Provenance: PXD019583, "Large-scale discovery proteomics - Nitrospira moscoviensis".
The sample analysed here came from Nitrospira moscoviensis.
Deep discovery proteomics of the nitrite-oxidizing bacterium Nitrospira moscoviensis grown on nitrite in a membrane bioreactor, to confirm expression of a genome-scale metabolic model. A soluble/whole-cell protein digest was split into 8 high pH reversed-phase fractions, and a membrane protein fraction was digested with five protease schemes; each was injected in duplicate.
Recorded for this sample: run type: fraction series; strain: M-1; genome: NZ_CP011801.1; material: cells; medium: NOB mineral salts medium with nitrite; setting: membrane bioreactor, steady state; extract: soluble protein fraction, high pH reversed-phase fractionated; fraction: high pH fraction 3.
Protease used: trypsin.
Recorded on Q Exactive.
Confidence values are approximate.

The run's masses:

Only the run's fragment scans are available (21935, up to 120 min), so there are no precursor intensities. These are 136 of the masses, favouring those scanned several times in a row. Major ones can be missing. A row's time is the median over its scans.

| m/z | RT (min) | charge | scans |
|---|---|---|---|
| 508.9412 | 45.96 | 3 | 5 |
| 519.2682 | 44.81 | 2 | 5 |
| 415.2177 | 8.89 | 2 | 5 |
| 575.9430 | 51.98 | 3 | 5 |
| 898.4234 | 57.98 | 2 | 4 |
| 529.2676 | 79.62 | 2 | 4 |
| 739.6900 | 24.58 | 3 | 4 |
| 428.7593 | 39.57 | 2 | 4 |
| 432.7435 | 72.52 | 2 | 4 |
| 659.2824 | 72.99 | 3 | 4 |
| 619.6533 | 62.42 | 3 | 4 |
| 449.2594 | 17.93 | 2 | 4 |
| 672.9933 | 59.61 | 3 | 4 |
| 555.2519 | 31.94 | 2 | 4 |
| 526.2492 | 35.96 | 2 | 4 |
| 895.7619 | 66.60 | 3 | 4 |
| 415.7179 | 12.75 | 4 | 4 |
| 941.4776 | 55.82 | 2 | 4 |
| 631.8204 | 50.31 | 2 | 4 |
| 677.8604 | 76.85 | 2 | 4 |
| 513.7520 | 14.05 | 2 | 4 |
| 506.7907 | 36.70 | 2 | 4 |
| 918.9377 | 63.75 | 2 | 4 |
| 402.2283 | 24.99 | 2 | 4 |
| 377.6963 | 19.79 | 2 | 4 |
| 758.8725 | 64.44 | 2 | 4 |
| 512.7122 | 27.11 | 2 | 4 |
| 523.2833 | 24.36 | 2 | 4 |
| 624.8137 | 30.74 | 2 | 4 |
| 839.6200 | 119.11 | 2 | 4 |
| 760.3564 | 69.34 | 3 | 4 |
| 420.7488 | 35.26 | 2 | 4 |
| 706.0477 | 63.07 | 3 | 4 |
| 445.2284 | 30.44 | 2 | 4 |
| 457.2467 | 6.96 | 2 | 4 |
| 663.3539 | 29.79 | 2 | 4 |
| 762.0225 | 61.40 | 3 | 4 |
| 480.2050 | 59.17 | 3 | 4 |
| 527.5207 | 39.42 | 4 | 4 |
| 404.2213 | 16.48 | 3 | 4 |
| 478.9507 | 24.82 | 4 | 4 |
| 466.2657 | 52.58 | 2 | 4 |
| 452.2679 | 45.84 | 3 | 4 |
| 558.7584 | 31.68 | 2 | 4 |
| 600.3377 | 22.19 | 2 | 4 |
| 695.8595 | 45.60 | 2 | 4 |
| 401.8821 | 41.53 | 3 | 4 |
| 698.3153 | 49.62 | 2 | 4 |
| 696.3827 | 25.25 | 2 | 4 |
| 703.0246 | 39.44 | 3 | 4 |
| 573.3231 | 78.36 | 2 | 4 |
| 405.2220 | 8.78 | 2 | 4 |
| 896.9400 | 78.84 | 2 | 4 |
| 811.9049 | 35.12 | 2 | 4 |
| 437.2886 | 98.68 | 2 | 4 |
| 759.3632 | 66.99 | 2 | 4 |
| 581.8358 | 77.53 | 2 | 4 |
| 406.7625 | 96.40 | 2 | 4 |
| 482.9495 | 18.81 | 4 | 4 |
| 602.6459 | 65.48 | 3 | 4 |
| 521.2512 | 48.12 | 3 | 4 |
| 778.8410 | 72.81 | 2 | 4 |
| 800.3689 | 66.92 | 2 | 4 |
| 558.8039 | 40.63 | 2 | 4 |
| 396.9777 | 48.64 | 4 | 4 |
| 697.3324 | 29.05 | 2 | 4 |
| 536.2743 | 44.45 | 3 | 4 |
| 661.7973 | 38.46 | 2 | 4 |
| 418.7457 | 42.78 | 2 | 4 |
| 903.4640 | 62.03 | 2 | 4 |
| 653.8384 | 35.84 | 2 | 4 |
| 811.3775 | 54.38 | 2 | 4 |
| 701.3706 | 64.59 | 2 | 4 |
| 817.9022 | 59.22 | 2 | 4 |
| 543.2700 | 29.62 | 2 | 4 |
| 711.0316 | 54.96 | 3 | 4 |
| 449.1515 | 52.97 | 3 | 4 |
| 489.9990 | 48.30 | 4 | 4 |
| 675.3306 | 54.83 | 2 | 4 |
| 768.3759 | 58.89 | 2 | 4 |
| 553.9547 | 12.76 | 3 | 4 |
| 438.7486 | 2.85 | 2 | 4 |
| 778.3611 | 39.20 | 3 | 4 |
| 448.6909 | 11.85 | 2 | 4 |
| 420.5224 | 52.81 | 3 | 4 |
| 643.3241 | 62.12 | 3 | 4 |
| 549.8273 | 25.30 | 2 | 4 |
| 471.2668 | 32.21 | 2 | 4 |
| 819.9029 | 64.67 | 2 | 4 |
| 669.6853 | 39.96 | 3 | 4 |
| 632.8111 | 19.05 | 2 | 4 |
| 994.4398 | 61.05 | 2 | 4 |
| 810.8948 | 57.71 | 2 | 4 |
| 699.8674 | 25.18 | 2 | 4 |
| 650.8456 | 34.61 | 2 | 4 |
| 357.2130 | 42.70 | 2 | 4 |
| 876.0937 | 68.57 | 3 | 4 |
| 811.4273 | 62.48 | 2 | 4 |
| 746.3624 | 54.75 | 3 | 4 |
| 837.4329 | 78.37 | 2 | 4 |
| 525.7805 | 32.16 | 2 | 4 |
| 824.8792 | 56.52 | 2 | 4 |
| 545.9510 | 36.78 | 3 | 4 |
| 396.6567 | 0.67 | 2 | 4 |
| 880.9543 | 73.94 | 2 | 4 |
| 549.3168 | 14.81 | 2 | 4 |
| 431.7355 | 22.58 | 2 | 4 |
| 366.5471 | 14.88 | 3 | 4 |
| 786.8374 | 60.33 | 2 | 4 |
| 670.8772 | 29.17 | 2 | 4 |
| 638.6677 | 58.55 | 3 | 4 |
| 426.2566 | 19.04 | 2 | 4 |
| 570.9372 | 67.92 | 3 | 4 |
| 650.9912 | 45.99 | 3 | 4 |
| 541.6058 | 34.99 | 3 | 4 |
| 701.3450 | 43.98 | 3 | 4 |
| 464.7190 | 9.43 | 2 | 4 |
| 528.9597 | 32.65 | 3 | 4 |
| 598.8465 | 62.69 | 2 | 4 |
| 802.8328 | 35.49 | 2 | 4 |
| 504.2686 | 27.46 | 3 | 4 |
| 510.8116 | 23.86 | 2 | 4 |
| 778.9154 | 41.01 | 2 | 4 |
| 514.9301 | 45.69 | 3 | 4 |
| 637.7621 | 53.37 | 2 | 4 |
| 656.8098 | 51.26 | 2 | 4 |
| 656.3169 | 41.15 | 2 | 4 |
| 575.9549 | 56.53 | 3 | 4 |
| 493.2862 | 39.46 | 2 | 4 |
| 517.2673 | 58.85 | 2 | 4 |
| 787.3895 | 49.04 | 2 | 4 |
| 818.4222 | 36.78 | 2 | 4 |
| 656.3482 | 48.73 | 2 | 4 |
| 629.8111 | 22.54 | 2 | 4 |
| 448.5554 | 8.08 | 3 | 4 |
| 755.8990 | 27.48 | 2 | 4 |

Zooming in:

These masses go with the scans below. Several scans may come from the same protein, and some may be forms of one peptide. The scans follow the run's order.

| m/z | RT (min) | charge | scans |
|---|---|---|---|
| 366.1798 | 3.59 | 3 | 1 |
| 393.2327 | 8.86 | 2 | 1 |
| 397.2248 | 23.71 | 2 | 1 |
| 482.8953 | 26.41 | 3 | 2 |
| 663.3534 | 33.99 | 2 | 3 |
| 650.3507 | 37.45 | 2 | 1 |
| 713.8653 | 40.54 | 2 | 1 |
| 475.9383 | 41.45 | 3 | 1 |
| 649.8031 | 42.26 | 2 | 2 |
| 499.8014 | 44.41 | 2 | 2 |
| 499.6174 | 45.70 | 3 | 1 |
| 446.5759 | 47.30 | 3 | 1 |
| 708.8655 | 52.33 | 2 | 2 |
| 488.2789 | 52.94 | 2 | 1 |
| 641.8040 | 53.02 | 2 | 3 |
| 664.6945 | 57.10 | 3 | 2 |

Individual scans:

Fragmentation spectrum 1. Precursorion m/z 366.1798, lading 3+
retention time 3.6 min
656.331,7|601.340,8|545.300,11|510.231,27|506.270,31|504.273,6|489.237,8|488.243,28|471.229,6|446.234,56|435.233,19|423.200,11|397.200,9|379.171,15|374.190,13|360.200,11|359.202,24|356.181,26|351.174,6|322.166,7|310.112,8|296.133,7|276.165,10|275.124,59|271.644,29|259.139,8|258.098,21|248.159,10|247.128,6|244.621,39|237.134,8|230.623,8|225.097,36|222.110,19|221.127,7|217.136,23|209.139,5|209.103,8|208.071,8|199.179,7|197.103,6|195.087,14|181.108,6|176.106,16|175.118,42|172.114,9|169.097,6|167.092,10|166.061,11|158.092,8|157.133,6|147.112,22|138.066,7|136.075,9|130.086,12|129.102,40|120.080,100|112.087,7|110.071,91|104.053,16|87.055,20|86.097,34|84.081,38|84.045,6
Annotation:
* 87.055 = immonium N
* 104.053 = immonium M
* 110.071 = immonium H
* 112.087 = immonium R-NH3
* 138.066 = b2++
* 158.092 = y1-NH3
* 175.118 = y1
* 244.621 = b4++
* 247.128 = a2
* 259.139 = y2-NH3
* 275.124 = b2
* 276.165 = y2
* 351.174 = int(HVN)
* 356.181 = b3-H2O
* 359.202 = y3-CH4SO
* 374.190 = b3
* 423.200 = y3
* 446.234 = y4-CH4SO
* 471.229 = y8-H2O++
* 510.231 = y4
* 545.300 = y5-CH4SO
Assignment: HHVNVSM(+15.99)TR [99%]
Source protein: Branched-chain-amino-acid aminotransferase (ilvE, A0A0K2GA12)

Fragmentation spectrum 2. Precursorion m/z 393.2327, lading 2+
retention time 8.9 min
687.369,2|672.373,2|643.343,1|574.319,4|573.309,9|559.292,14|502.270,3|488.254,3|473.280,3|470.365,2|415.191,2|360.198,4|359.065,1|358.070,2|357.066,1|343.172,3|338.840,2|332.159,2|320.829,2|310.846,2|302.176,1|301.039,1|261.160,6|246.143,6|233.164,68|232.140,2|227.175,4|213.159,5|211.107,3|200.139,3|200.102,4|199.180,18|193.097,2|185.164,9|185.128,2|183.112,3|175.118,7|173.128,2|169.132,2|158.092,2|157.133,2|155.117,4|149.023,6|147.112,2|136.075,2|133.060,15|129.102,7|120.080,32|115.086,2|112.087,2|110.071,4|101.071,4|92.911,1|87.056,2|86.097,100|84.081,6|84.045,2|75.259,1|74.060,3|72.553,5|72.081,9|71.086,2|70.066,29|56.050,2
Annotation:
* 84.045 = immonium Q-NH3
* 86.097 = immonium L/I
* 101.071 = immonium Q
* 112.087 = immonium R-NH3
* 158.092 = y1-NH3
* 175.118 = y1
* 199.180 = a2
* 227.175 = b2
* 232.140 = y2
* 343.172 = y3-NH3
* 360.198 = y3
* 488.254 = y4
* 559.292 = y5
* 672.373 = y6
Assignment: LLAQQGR [99%]
Source protein: Putative Cytochrome c552 (NITMOv2_3833, A0A0K2GHW9)

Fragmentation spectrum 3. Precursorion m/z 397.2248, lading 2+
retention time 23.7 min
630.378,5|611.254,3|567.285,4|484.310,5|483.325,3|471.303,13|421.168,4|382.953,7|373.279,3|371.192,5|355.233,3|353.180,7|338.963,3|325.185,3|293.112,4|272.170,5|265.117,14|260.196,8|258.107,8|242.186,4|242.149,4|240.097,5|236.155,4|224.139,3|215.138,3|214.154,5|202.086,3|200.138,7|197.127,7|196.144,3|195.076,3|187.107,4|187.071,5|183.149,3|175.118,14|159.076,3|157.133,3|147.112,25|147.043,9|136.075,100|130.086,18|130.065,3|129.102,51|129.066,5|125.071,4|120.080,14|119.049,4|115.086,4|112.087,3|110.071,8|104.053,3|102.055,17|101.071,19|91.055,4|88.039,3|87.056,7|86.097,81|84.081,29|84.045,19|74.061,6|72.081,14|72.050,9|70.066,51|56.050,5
Annotation:
* 84.045 = immonium E-H2O
* 84.081 = immonium K-NH3
* 86.097 = immonium L/I
* 102.055 = immonium E
* 129.102 = y1-H2O
* 130.086 = y1-NH3
* 136.075 = immonium Y
* 147.112 = y1
* 240.097 = int(GAE-H2O)
* 242.186 = y2-H2O
* 258.107 = int(GAE)
* 260.196 = y2
* 371.192 = int(GAEL)
* 373.279 = y3
* 421.168 = b4
* 484.310 = y4-H2O
* 630.378 = y6
Assignment: YGAELIK [85%]
Source protein: Thiamine thiazole synthase (thi4, A0A0K2G8T3)

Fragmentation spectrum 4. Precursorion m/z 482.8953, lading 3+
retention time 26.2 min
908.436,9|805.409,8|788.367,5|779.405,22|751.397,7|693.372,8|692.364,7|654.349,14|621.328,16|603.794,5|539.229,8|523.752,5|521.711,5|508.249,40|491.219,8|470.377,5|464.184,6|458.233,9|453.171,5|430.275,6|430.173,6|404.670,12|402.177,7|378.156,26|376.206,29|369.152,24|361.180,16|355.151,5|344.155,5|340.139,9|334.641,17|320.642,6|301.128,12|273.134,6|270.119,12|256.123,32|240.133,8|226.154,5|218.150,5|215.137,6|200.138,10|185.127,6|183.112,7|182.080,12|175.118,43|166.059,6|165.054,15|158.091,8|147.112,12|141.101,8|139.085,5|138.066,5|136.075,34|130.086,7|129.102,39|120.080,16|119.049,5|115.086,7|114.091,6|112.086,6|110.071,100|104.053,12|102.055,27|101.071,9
Annotation:
* 102.055 = immonium E
* 110.071 = immonium H
* 112.086 = immonium R-NH3
* 120.080 = immonium F
* 136.075 = immonium Y
* 158.091 = y1-NH3
* 175.118 = y1
* 185.127 = int(AI)
* 270.119 = b4++
* 273.134 = a2
* 301.128 = b2
* 334.641 = b5++
* 344.155 = y3-NH3
* 361.180 = y3
* 369.152 = b6-H2O++
* 378.156 = b6++
* 402.177 = b3
* 404.670 = b7-H2O++
* 491.219 = y4-NH3
* 508.249 = y4
* 539.229 = b4
* 621.328 = y5
* 692.364 = y6
* 779.405 = y7
* 908.436 = y8
Assignment: HYTHESAIFGER [99%]
Source protein: Putative Glyoxalase (NITMOv2_4632, A0A0K2GJ78)

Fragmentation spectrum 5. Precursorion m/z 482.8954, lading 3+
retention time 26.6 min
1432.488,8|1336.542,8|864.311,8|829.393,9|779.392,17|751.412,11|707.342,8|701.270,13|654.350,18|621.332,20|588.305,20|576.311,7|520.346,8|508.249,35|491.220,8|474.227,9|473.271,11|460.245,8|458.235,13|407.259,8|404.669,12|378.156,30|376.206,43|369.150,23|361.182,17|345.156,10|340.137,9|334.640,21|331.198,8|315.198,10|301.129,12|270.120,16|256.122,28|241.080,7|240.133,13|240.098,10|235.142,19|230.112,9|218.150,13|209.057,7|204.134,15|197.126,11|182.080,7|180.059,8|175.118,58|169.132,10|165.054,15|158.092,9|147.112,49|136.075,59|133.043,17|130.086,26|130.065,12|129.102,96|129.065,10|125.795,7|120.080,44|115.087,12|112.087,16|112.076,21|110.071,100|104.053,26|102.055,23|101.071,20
Same precursor as scan 4 and at about the same time. Recurring here: that scan's b2, b4++, b5++, b6++, y1, y3, y4 and y5.
Annotation:
* 102.055 = immonium E
* 110.071 = immonium H
* 112.087 = immonium R-NH3
* 120.080 = immonium F
* 136.075 = immonium Y
* 158.092 = y1-NH3
* 175.118 = y1
* 270.120 = b4++
* 301.129 = b2
* 334.640 = b5++
* 361.182 = y3
* 369.150 = b6-H2O++
* 378.156 = b6++
* 404.669 = b7-H2O++
* 491.220 = y4-NH3
* 508.249 = y4
* 621.332 = y5
Assignment: HYTHESAIFGER [99%]
Source protein: Putative Glyoxalase (NITMOv2_4632, A0A0K2GJ78)

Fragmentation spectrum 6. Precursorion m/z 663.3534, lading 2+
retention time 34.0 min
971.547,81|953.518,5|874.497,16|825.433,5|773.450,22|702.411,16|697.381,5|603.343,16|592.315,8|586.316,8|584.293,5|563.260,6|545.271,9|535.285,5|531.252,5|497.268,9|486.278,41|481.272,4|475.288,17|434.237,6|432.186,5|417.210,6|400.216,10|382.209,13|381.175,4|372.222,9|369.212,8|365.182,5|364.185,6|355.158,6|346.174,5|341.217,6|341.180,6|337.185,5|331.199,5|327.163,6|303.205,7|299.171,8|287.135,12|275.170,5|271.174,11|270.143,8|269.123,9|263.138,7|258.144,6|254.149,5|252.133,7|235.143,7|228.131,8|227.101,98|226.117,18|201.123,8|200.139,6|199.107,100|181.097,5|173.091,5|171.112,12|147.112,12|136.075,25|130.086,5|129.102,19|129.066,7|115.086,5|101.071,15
Annotation:
* 101.071 = a2
* 129.066 = b2
* 129.102 = y1-H2O
* 130.086 = y1-NH3
* 147.112 = y1
* 226.117 = b3
* 252.133 = int(PTA-H2O)
* 258.144 = y2-NH3
* 270.143 = int(PTA)
* 275.170 = y2
* 299.171 = int(AVQ)
* 327.163 = a4
* 355.158 = b4
* 369.212 = int(PTAV)
* 400.216 = int(TAVQ)
* 475.288 = y4
* 486.278 = y9++
* 497.268 = int(PTAVQ)
* 586.316 = y5-NH3
* 603.343 = y5
* 702.411 = y6
* 773.450 = y7
* 874.497 = y8
* 971.547 = y9
Assignment: GAPEPTAVQSLQK [99%]
Source protein: Outer membrane lipoprotein BamD-like domain-containing protein (NITMOv2_2231, A0A0K2GDF4)

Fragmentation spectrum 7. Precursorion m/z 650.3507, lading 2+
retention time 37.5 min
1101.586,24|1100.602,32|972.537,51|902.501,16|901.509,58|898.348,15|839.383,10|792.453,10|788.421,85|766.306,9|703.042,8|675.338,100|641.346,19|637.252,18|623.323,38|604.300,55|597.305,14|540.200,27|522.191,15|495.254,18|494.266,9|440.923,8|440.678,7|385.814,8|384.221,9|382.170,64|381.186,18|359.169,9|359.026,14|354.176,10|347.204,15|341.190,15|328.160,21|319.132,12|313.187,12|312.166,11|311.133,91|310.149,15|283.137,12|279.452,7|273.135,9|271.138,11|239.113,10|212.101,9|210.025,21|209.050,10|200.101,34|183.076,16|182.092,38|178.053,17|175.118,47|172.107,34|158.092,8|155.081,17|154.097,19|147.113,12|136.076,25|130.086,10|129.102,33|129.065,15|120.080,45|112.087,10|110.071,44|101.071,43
Annotation:
* 101.071 = a1
* 112.087 = immonium R-NH3
* 129.065 = int(AG)
* 158.092 = y1-NH3
* 172.107 = a2
* 175.118 = y1
* 182.092 = b2-H2O
* 183.076 = b2-NH3
* 200.101 = b2
* 271.138 = int(AQA)
* 310.149 = b3-H2O
* 311.133 = b3-NH3
* 313.187 = int(QAL)
* 328.160 = b3
* 347.204 = y3
* 381.186 = b4-H2O
* 382.170 = b4-NH3
* 384.221 = int(AQAL)
* 494.266 = b5-H2O
* 495.254 = b5-NH3
* 604.300 = y6
* 641.346 = prec-H2O++
* 675.338 = y7
* 788.421 = y8
* 901.509 = y9
* 972.537 = y10
* 1100.602 = y11
Assignment: QAQALLAGAETAR [99%]
Source protein: histidine kinase (NITMOv2_3991, A0A0K2GHE1)

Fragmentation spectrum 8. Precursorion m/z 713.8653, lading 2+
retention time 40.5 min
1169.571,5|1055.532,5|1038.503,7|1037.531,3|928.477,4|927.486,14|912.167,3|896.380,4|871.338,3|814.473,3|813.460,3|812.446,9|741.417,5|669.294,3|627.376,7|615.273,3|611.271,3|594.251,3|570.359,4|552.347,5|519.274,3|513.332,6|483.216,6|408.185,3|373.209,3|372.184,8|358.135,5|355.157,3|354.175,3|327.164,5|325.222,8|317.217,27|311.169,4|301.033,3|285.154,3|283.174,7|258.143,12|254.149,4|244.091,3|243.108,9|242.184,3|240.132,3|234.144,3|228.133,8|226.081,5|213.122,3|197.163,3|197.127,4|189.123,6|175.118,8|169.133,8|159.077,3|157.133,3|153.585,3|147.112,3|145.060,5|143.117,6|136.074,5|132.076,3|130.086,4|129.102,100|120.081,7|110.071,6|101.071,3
Annotation:
* 101.071 = immonium Q
* 145.060 = b2
* 189.123 = y2
* 240.132 = b3-H2O
* 243.108 = int(ANG)
* 254.149 = int(GPV)
* 258.143 = b3
* 285.154 = int(GLN)
* 311.169 = int(GGPV)
* 317.217 = y3
* 325.222 = int(PVK)
* 354.175 = b4-H2O
* 355.157 = b4-NH3
* 358.135 = int(NQD)
* 372.184 = b4
* 483.216 = b5-NH3
* 513.332 = y5
* 519.274 = y11-H2O++
* 570.359 = y6
* 615.273 = b6
* 627.376 = y7
* 669.294 = b7-NH3
* 741.417 = y8
* 812.446 = y9
* 896.380 = b10-H2O
* 927.486 = y10
* 1037.531 = y11-H2O
* 1038.503 = y11-NH3
* 1055.532 = y11
* 1169.571 = y12
Assignment: SGLNQDANGGPVKLG [99%]
Source protein: Uncharacterized protein (NITMOv2_2235, A0A0K2GCG4)

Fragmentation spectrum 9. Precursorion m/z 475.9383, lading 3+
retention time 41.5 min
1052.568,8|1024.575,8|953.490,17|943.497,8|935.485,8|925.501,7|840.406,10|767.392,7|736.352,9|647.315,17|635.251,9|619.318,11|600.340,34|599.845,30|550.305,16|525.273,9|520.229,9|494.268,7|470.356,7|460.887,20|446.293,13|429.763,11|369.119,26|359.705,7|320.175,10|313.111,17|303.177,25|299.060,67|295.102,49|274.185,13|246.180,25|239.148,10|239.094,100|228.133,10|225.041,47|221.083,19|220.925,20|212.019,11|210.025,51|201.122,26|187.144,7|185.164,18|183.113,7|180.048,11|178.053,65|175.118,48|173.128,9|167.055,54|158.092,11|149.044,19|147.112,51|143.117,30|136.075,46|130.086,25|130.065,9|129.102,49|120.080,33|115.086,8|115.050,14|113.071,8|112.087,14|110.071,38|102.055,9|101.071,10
Annotation:
* 102.055 = immonium E
* 112.087 = immonium R-NH3
* 115.050 = b2
* 129.102 = y1-H2O
* 130.086 = y1-NH3
* 147.112 = y1
* 228.133 = b3
* 246.180 = y2
* 446.293 = y4
* 525.273 = b11-H2O++
* 550.305 = y10++
* 599.845 = y11++
* 925.501 = y9-H2O
* 943.497 = y9
Assignment: GGLVRPGDEVSIVK [90%]
Source protein: MOSC domain-containing protein (NITMOv2_1080, A0A0K2G966)

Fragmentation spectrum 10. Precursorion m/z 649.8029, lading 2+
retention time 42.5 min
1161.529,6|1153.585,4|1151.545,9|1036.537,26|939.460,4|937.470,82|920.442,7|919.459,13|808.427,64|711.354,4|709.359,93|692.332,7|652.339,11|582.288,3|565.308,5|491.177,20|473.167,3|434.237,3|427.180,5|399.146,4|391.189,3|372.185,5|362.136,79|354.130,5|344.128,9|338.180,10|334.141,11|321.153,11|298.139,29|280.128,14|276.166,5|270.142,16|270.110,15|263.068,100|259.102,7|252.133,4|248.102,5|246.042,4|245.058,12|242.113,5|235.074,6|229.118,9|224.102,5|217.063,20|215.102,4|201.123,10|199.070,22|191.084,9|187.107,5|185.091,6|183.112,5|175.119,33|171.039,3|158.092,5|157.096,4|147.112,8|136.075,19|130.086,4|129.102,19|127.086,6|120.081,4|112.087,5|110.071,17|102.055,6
Annotation:
* 102.055 = immonium E
* 112.087 = immonium R-NH3
* 129.102 = int(VG-CO)
* 136.075 = immonium Y
* 157.096 = int(VG)
* 158.092 = y1-NH3
* 175.119 = y1
* 187.107 = int(DV-CO)
* 199.070 = b2-CH4SO
* 201.123 = int(VE-CO)
* 215.102 = int(DV)
* 229.118 = int(VE)
* 235.074 = a2
* 245.058 = b2-H2O
* 259.102 = int(GSN)
* 263.068 = b2
* 298.139 = b3-CH4SO
* 321.153 = y2-NH3
* 334.141 = a3
* 338.180 = y2
* 344.128 = b3-H2O
* 362.136 = b3
* 372.185 = int(GSNL)
* 427.180 = b4-CH4SO
* 434.237 = y3-NH3
* 473.167 = b4-H2O
* 491.177 = b4
* 565.308 = y4
* 652.339 = y5
* 692.332 = y6-NH3
* 709.359 = y6
* 808.427 = y7
* 919.459 = y8-H2O
* 920.442 = y8-NH3
* 937.470 = y8
* 1036.537 = y9
Assignment: M(+15.99)DVEVGSNLYR [99%]
Source protein: Uncharacterized protein (NITMOv2_2235, A0A0K2GCG4)

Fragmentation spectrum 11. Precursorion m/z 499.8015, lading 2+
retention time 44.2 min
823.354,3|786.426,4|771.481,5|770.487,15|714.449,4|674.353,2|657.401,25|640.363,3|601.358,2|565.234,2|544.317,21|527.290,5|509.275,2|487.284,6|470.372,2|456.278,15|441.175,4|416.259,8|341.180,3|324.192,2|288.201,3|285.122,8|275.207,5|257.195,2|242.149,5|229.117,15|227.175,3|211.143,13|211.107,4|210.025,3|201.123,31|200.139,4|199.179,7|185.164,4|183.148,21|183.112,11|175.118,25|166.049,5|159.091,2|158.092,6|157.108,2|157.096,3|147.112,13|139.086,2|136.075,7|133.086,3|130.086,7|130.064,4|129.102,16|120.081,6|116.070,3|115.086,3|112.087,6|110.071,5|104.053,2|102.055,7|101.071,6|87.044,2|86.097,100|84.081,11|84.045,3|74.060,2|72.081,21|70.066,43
Annotation:
* 72.081 = immonium V
* 84.045 = immonium E-H2O
* 86.097 = immonium L/I
* 101.071 = immonium Q
* 102.055 = a1
* 112.087 = immonium R-NH3
* 157.108 = y1-H2O
* 158.092 = y1-NH3
* 175.118 = y1
* 199.179 = int(IL-CO)
* 201.123 = a2
* 211.107 = b2-H2O
* 227.175 = int(IL)
* 229.117 = b2
* 242.149 = int(LQ)
* 288.201 = y2
* 324.192 = b3-H2O
* 416.259 = y3
* 527.290 = y4-NH3
* 544.317 = y4
* 657.401 = y5
* 770.487 = y6
Assignment: EVILQQLR [99%]
Source protein: Outer membrane lipoprotein BamD-like domain-containing protein (NITMOv2_2231, A0A0K2GDF4)

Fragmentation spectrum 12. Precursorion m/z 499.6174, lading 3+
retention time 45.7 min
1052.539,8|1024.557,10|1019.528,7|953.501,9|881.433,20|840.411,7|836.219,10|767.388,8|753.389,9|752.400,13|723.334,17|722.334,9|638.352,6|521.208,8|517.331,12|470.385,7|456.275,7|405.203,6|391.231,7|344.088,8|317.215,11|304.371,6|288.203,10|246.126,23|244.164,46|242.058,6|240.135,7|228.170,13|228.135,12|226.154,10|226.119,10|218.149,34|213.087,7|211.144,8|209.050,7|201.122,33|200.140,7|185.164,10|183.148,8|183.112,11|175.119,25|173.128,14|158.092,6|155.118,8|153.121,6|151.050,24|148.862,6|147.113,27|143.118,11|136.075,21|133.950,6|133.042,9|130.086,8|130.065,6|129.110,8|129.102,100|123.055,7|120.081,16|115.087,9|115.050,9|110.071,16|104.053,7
Compared with scan 9, this peptide measures about 71.04 Da heavier. Shared peaks include scan 9's b2 and b3. Moved by the same mass: that scan's y1 to 218.149 (y2 here), y2 to 317.215 (y3 here), y4 to 517.331 (y5 here).
Annotation:
* 115.050 = b2
* 200.140 = a3
* 201.122 = y2-NH3
* 218.149 = y2
* 228.135 = b3
* 317.215 = y3
* 517.331 = y5
* 752.400 = b8
* 881.433 = b9
Assignment: GGLVRPGDEVSIVKA [99%]
Source protein: MOSC domain-containing protein (NITMOv2_1080, A0A0K2G966)

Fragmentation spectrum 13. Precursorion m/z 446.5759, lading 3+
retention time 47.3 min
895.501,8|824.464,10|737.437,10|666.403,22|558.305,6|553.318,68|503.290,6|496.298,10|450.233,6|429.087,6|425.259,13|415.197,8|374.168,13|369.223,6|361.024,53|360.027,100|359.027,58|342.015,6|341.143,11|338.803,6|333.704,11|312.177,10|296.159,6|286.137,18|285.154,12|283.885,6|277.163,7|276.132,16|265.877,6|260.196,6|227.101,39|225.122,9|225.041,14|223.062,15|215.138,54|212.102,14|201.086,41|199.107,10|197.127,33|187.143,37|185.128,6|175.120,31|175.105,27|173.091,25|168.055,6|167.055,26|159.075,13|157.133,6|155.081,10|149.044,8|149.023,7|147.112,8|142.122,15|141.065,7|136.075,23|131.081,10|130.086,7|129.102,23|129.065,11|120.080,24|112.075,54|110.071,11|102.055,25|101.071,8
Annotation:
* 102.055 = a1
* 110.071 = immonium H
* 175.120 = y1
* 215.138 = a2
* 225.122 = b2-H2O
* 277.163 = y5++
* 296.159 = b3-H2O
* 312.177 = y2
* 333.704 = y6++
* 369.223 = y7++
* 425.259 = y3
* 496.298 = y4
* 553.318 = y5
* 666.403 = y6
* 737.437 = y7
* 824.464 = y8
* 895.501 = y9
Assignment: ELAEASALGALHR [99%]
Source protein: histidine kinase (NITMOv2_3991, A0A0K2GHE1)

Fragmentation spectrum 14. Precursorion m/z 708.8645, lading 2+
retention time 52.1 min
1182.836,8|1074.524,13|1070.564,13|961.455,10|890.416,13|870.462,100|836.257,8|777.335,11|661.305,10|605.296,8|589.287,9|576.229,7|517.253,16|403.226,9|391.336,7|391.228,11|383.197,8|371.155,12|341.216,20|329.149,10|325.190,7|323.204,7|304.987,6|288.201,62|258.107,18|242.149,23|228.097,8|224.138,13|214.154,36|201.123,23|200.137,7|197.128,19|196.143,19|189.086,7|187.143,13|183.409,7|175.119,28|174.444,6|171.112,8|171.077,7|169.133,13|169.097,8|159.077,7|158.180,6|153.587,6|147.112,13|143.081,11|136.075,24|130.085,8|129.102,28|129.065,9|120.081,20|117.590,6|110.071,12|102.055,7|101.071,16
Annotation:
* 171.077 = b2-H2O
* 175.119 = y1
* 189.086 = b2
* 258.107 = b3-H2O
* 288.201 = y2
* 329.149 = b4-H2O
* 403.226 = y3
* 589.287 = y5
* 870.462 = y8
* 1070.564 = y10
Assignment: TSSASLPLAADDIR [99%]
Source protein: biotin--[biotin carboxyl-carrier protein] ligase (NITMOv2_2473, A0A0K2GD54)

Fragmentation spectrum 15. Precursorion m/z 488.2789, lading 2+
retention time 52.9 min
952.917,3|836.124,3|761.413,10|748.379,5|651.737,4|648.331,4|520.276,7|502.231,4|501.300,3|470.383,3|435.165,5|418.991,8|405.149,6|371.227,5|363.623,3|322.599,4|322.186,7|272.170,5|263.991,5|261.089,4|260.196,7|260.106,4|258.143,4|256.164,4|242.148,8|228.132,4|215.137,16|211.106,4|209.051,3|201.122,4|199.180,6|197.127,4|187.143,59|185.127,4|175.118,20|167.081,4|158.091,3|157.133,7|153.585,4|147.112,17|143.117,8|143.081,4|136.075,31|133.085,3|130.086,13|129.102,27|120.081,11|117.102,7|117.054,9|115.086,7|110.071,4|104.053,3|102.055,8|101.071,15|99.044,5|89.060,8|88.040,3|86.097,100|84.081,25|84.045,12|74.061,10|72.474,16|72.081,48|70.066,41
Annotation:
* 74.061 = a1
* 84.045 = immonium E-H2O
* 84.081 = immonium K-NH3
* 86.097 = immonium L/I
* 101.071 = immonium Q
* 102.055 = immonium E
* 104.053 = immonium M
* 129.102 = y1-H2O
* 130.086 = y1-NH3
* 147.112 = y1
* 187.143 = a2
* 197.127 = b2-H2O
* 215.137 = b2
* 260.196 = y2
* 371.227 = y3-H2O
* 502.231 = int(LQME)
* 520.276 = y4
* 648.331 = y5
* 761.413 = y6
Assignment: TLLQMELK [99%]
Source protein: Uncharacterized protein (NITMOv2_2235, A0A0K2GCG4)

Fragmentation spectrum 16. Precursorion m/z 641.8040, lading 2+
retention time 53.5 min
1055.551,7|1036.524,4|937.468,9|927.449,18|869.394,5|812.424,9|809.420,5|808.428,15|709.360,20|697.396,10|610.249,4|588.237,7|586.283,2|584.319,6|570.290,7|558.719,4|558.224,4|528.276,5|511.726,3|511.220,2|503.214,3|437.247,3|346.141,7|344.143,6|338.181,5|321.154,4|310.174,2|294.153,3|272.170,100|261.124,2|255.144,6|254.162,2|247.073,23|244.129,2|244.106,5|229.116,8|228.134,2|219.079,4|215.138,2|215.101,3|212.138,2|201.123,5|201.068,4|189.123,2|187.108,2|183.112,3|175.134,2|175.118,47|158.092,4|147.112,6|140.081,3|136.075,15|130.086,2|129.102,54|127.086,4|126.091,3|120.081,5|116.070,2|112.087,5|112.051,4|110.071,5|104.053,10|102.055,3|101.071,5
Compared with scan 10, this peptide measures about 16.00 Da lighter. The peaks in common include that scan's y1, y2, y6, y7 and y8. Moved by the same mass: scan 10's b2 to 247.073, b3 to 346.141.
Annotation:
* 102.055 = immonium E
* 104.053 = immonium M
* 112.087 = immonium R-NH3
* 136.075 = immonium Y
* 158.092 = y1-NH3
* 175.118 = y1
* 219.079 = a2
* 244.129 = int(VGS)
* 247.073 = b2
* 321.154 = y2-NH3
* 338.181 = y2
* 344.143 = int(DVE)
* 346.141 = b3
* 709.360 = y6
* 808.428 = y7
* 937.468 = y8
Assignment: MDVEVGSNLYR [99%]
Source protein: Uncharacterized protein (NITMOv2_2235, A0A0K2GCG4)

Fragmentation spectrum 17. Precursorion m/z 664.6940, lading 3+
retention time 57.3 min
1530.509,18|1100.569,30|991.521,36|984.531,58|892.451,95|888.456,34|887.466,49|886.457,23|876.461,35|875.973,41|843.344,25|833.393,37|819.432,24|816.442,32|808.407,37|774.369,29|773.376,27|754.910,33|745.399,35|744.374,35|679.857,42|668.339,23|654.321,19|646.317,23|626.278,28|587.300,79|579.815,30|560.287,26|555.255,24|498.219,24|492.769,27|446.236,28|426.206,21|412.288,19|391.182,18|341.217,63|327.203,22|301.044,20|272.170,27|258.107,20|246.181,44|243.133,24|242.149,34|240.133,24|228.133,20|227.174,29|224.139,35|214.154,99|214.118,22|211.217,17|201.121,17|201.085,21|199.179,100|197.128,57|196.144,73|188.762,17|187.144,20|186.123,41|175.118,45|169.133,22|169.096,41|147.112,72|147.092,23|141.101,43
Annotation:
* 147.112 = y1
* 214.154 = a2
* 224.139 = b2-H2O
* 240.133 = int(PAA)
* 242.149 = b2
* 246.181 = y2
* 341.217 = int(QIV)
* 426.206 = int(GRPD)
* 446.236 = b8-H2O++
* 492.769 = y9++
* 498.219 = int(PAAEE)
* 579.815 = b11-H2O++
* 626.278 = int(PAAEEQ)
* 679.857 = b13-H2O++
* 744.374 = b14-H2O++
* 745.399 = y6
* 754.910 = y14++
* 808.407 = b15-H2O++
* 816.442 = y7
* 819.432 = y15++
* 875.973 = y16++
* 887.466 = y8
* 892.451 = b8-NH3
* 984.531 = y9
* 991.521 = b9-NH3
Assignment: QLLEGRPDVPAAEEQIVK [99%]
Source protein: histidine kinase (NITMOv2_3991, A0A0K2GHE1)

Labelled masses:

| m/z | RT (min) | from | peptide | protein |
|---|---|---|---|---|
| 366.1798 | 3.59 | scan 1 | HHVNVSM(+15.99)TR | ilvE |
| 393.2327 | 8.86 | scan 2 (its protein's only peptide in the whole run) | LLAQQGR | Putative Cytochrome c552 (A0A0K2GHW9) (rests on one peptide) |
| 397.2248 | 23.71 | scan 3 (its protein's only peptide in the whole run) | YGAELIK | thi4 (rests on one peptide) |
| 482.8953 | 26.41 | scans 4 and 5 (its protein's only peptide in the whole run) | HYTHESAIFGER | Putative Glyoxalase (A0A0K2GJ78) (rests on one peptide) |
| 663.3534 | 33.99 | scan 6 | GAPEPTAVQSLQK | Outer membrane lipoprotein BamD-like domain-containing protein (A0A0K2GDF4) |
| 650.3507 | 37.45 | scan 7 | QAQALLAGAETAR | histidine kinase (A0A0K2GHE1) |
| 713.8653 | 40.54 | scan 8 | SGLNQDANGGPVKLG | Uncharacterized protein (A0A0K2GCG4) |
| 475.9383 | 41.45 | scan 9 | GGLVRPGDEVSIVK | MOSC domain-containing protein (A0A0K2G966) |
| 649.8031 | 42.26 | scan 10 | M(+15.99)DVEVGSNLYR | Uncharacterized protein (A0A0K2GCG4) |
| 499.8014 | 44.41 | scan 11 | EVILQQLR | Outer membrane lipoprotein BamD-like domain-containing protein (A0A0K2GDF4) |
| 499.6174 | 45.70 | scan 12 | GGLVRPGDEVSIVKA | MOSC domain-containing protein (A0A0K2G966) |
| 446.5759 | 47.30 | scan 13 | ELAEASALGALHR | histidine kinase (A0A0K2GHE1) |
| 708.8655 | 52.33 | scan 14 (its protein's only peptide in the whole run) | TSSASLPLAADDIR | biotin--[biotin carboxyl-carrier protein] ligase (A0A0K2GD54) (rests on one peptide) |
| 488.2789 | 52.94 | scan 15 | TLLQMELK | Uncharacterized protein (A0A0K2GCG4) |
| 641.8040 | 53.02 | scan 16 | MDVEVGSNLYR | Uncharacterized protein (A0A0K2GCG4) |
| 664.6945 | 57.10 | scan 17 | QLLEGRPDVPAAEEQIVK | histidine kinase (A0A0K2GHE1) |

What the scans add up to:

- Scans 6 and 11: 2 peptides of Outer membrane lipoprotein BamD-like domain-containing protein (NITMOv2_2231, A0A0K2GDF4). These scans cover residues 151-158 and 194-206 of its 254 residues.
- Scans 7, 13 and 17: 3 peptides of histidine kinase (NITMOv2_3991, A0A0K2GHE1). These scans cover residues 106-118, 133-145 and 350-367 of its 637 residues.
- Scans 8, 10, 15 and 16: 3 peptides of Uncharacterized protein (NITMOv2_2235, A0A0K2GCG4). These scans cover residues 1-11, 85-92 and 127-141 of its 141 residues.
- Scans 9 and 12: 2 peptides of MOSC domain-containing protein (NITMOv2_1080, A0A0K2G966). These scans cover residues 147-161 of its 161 residues.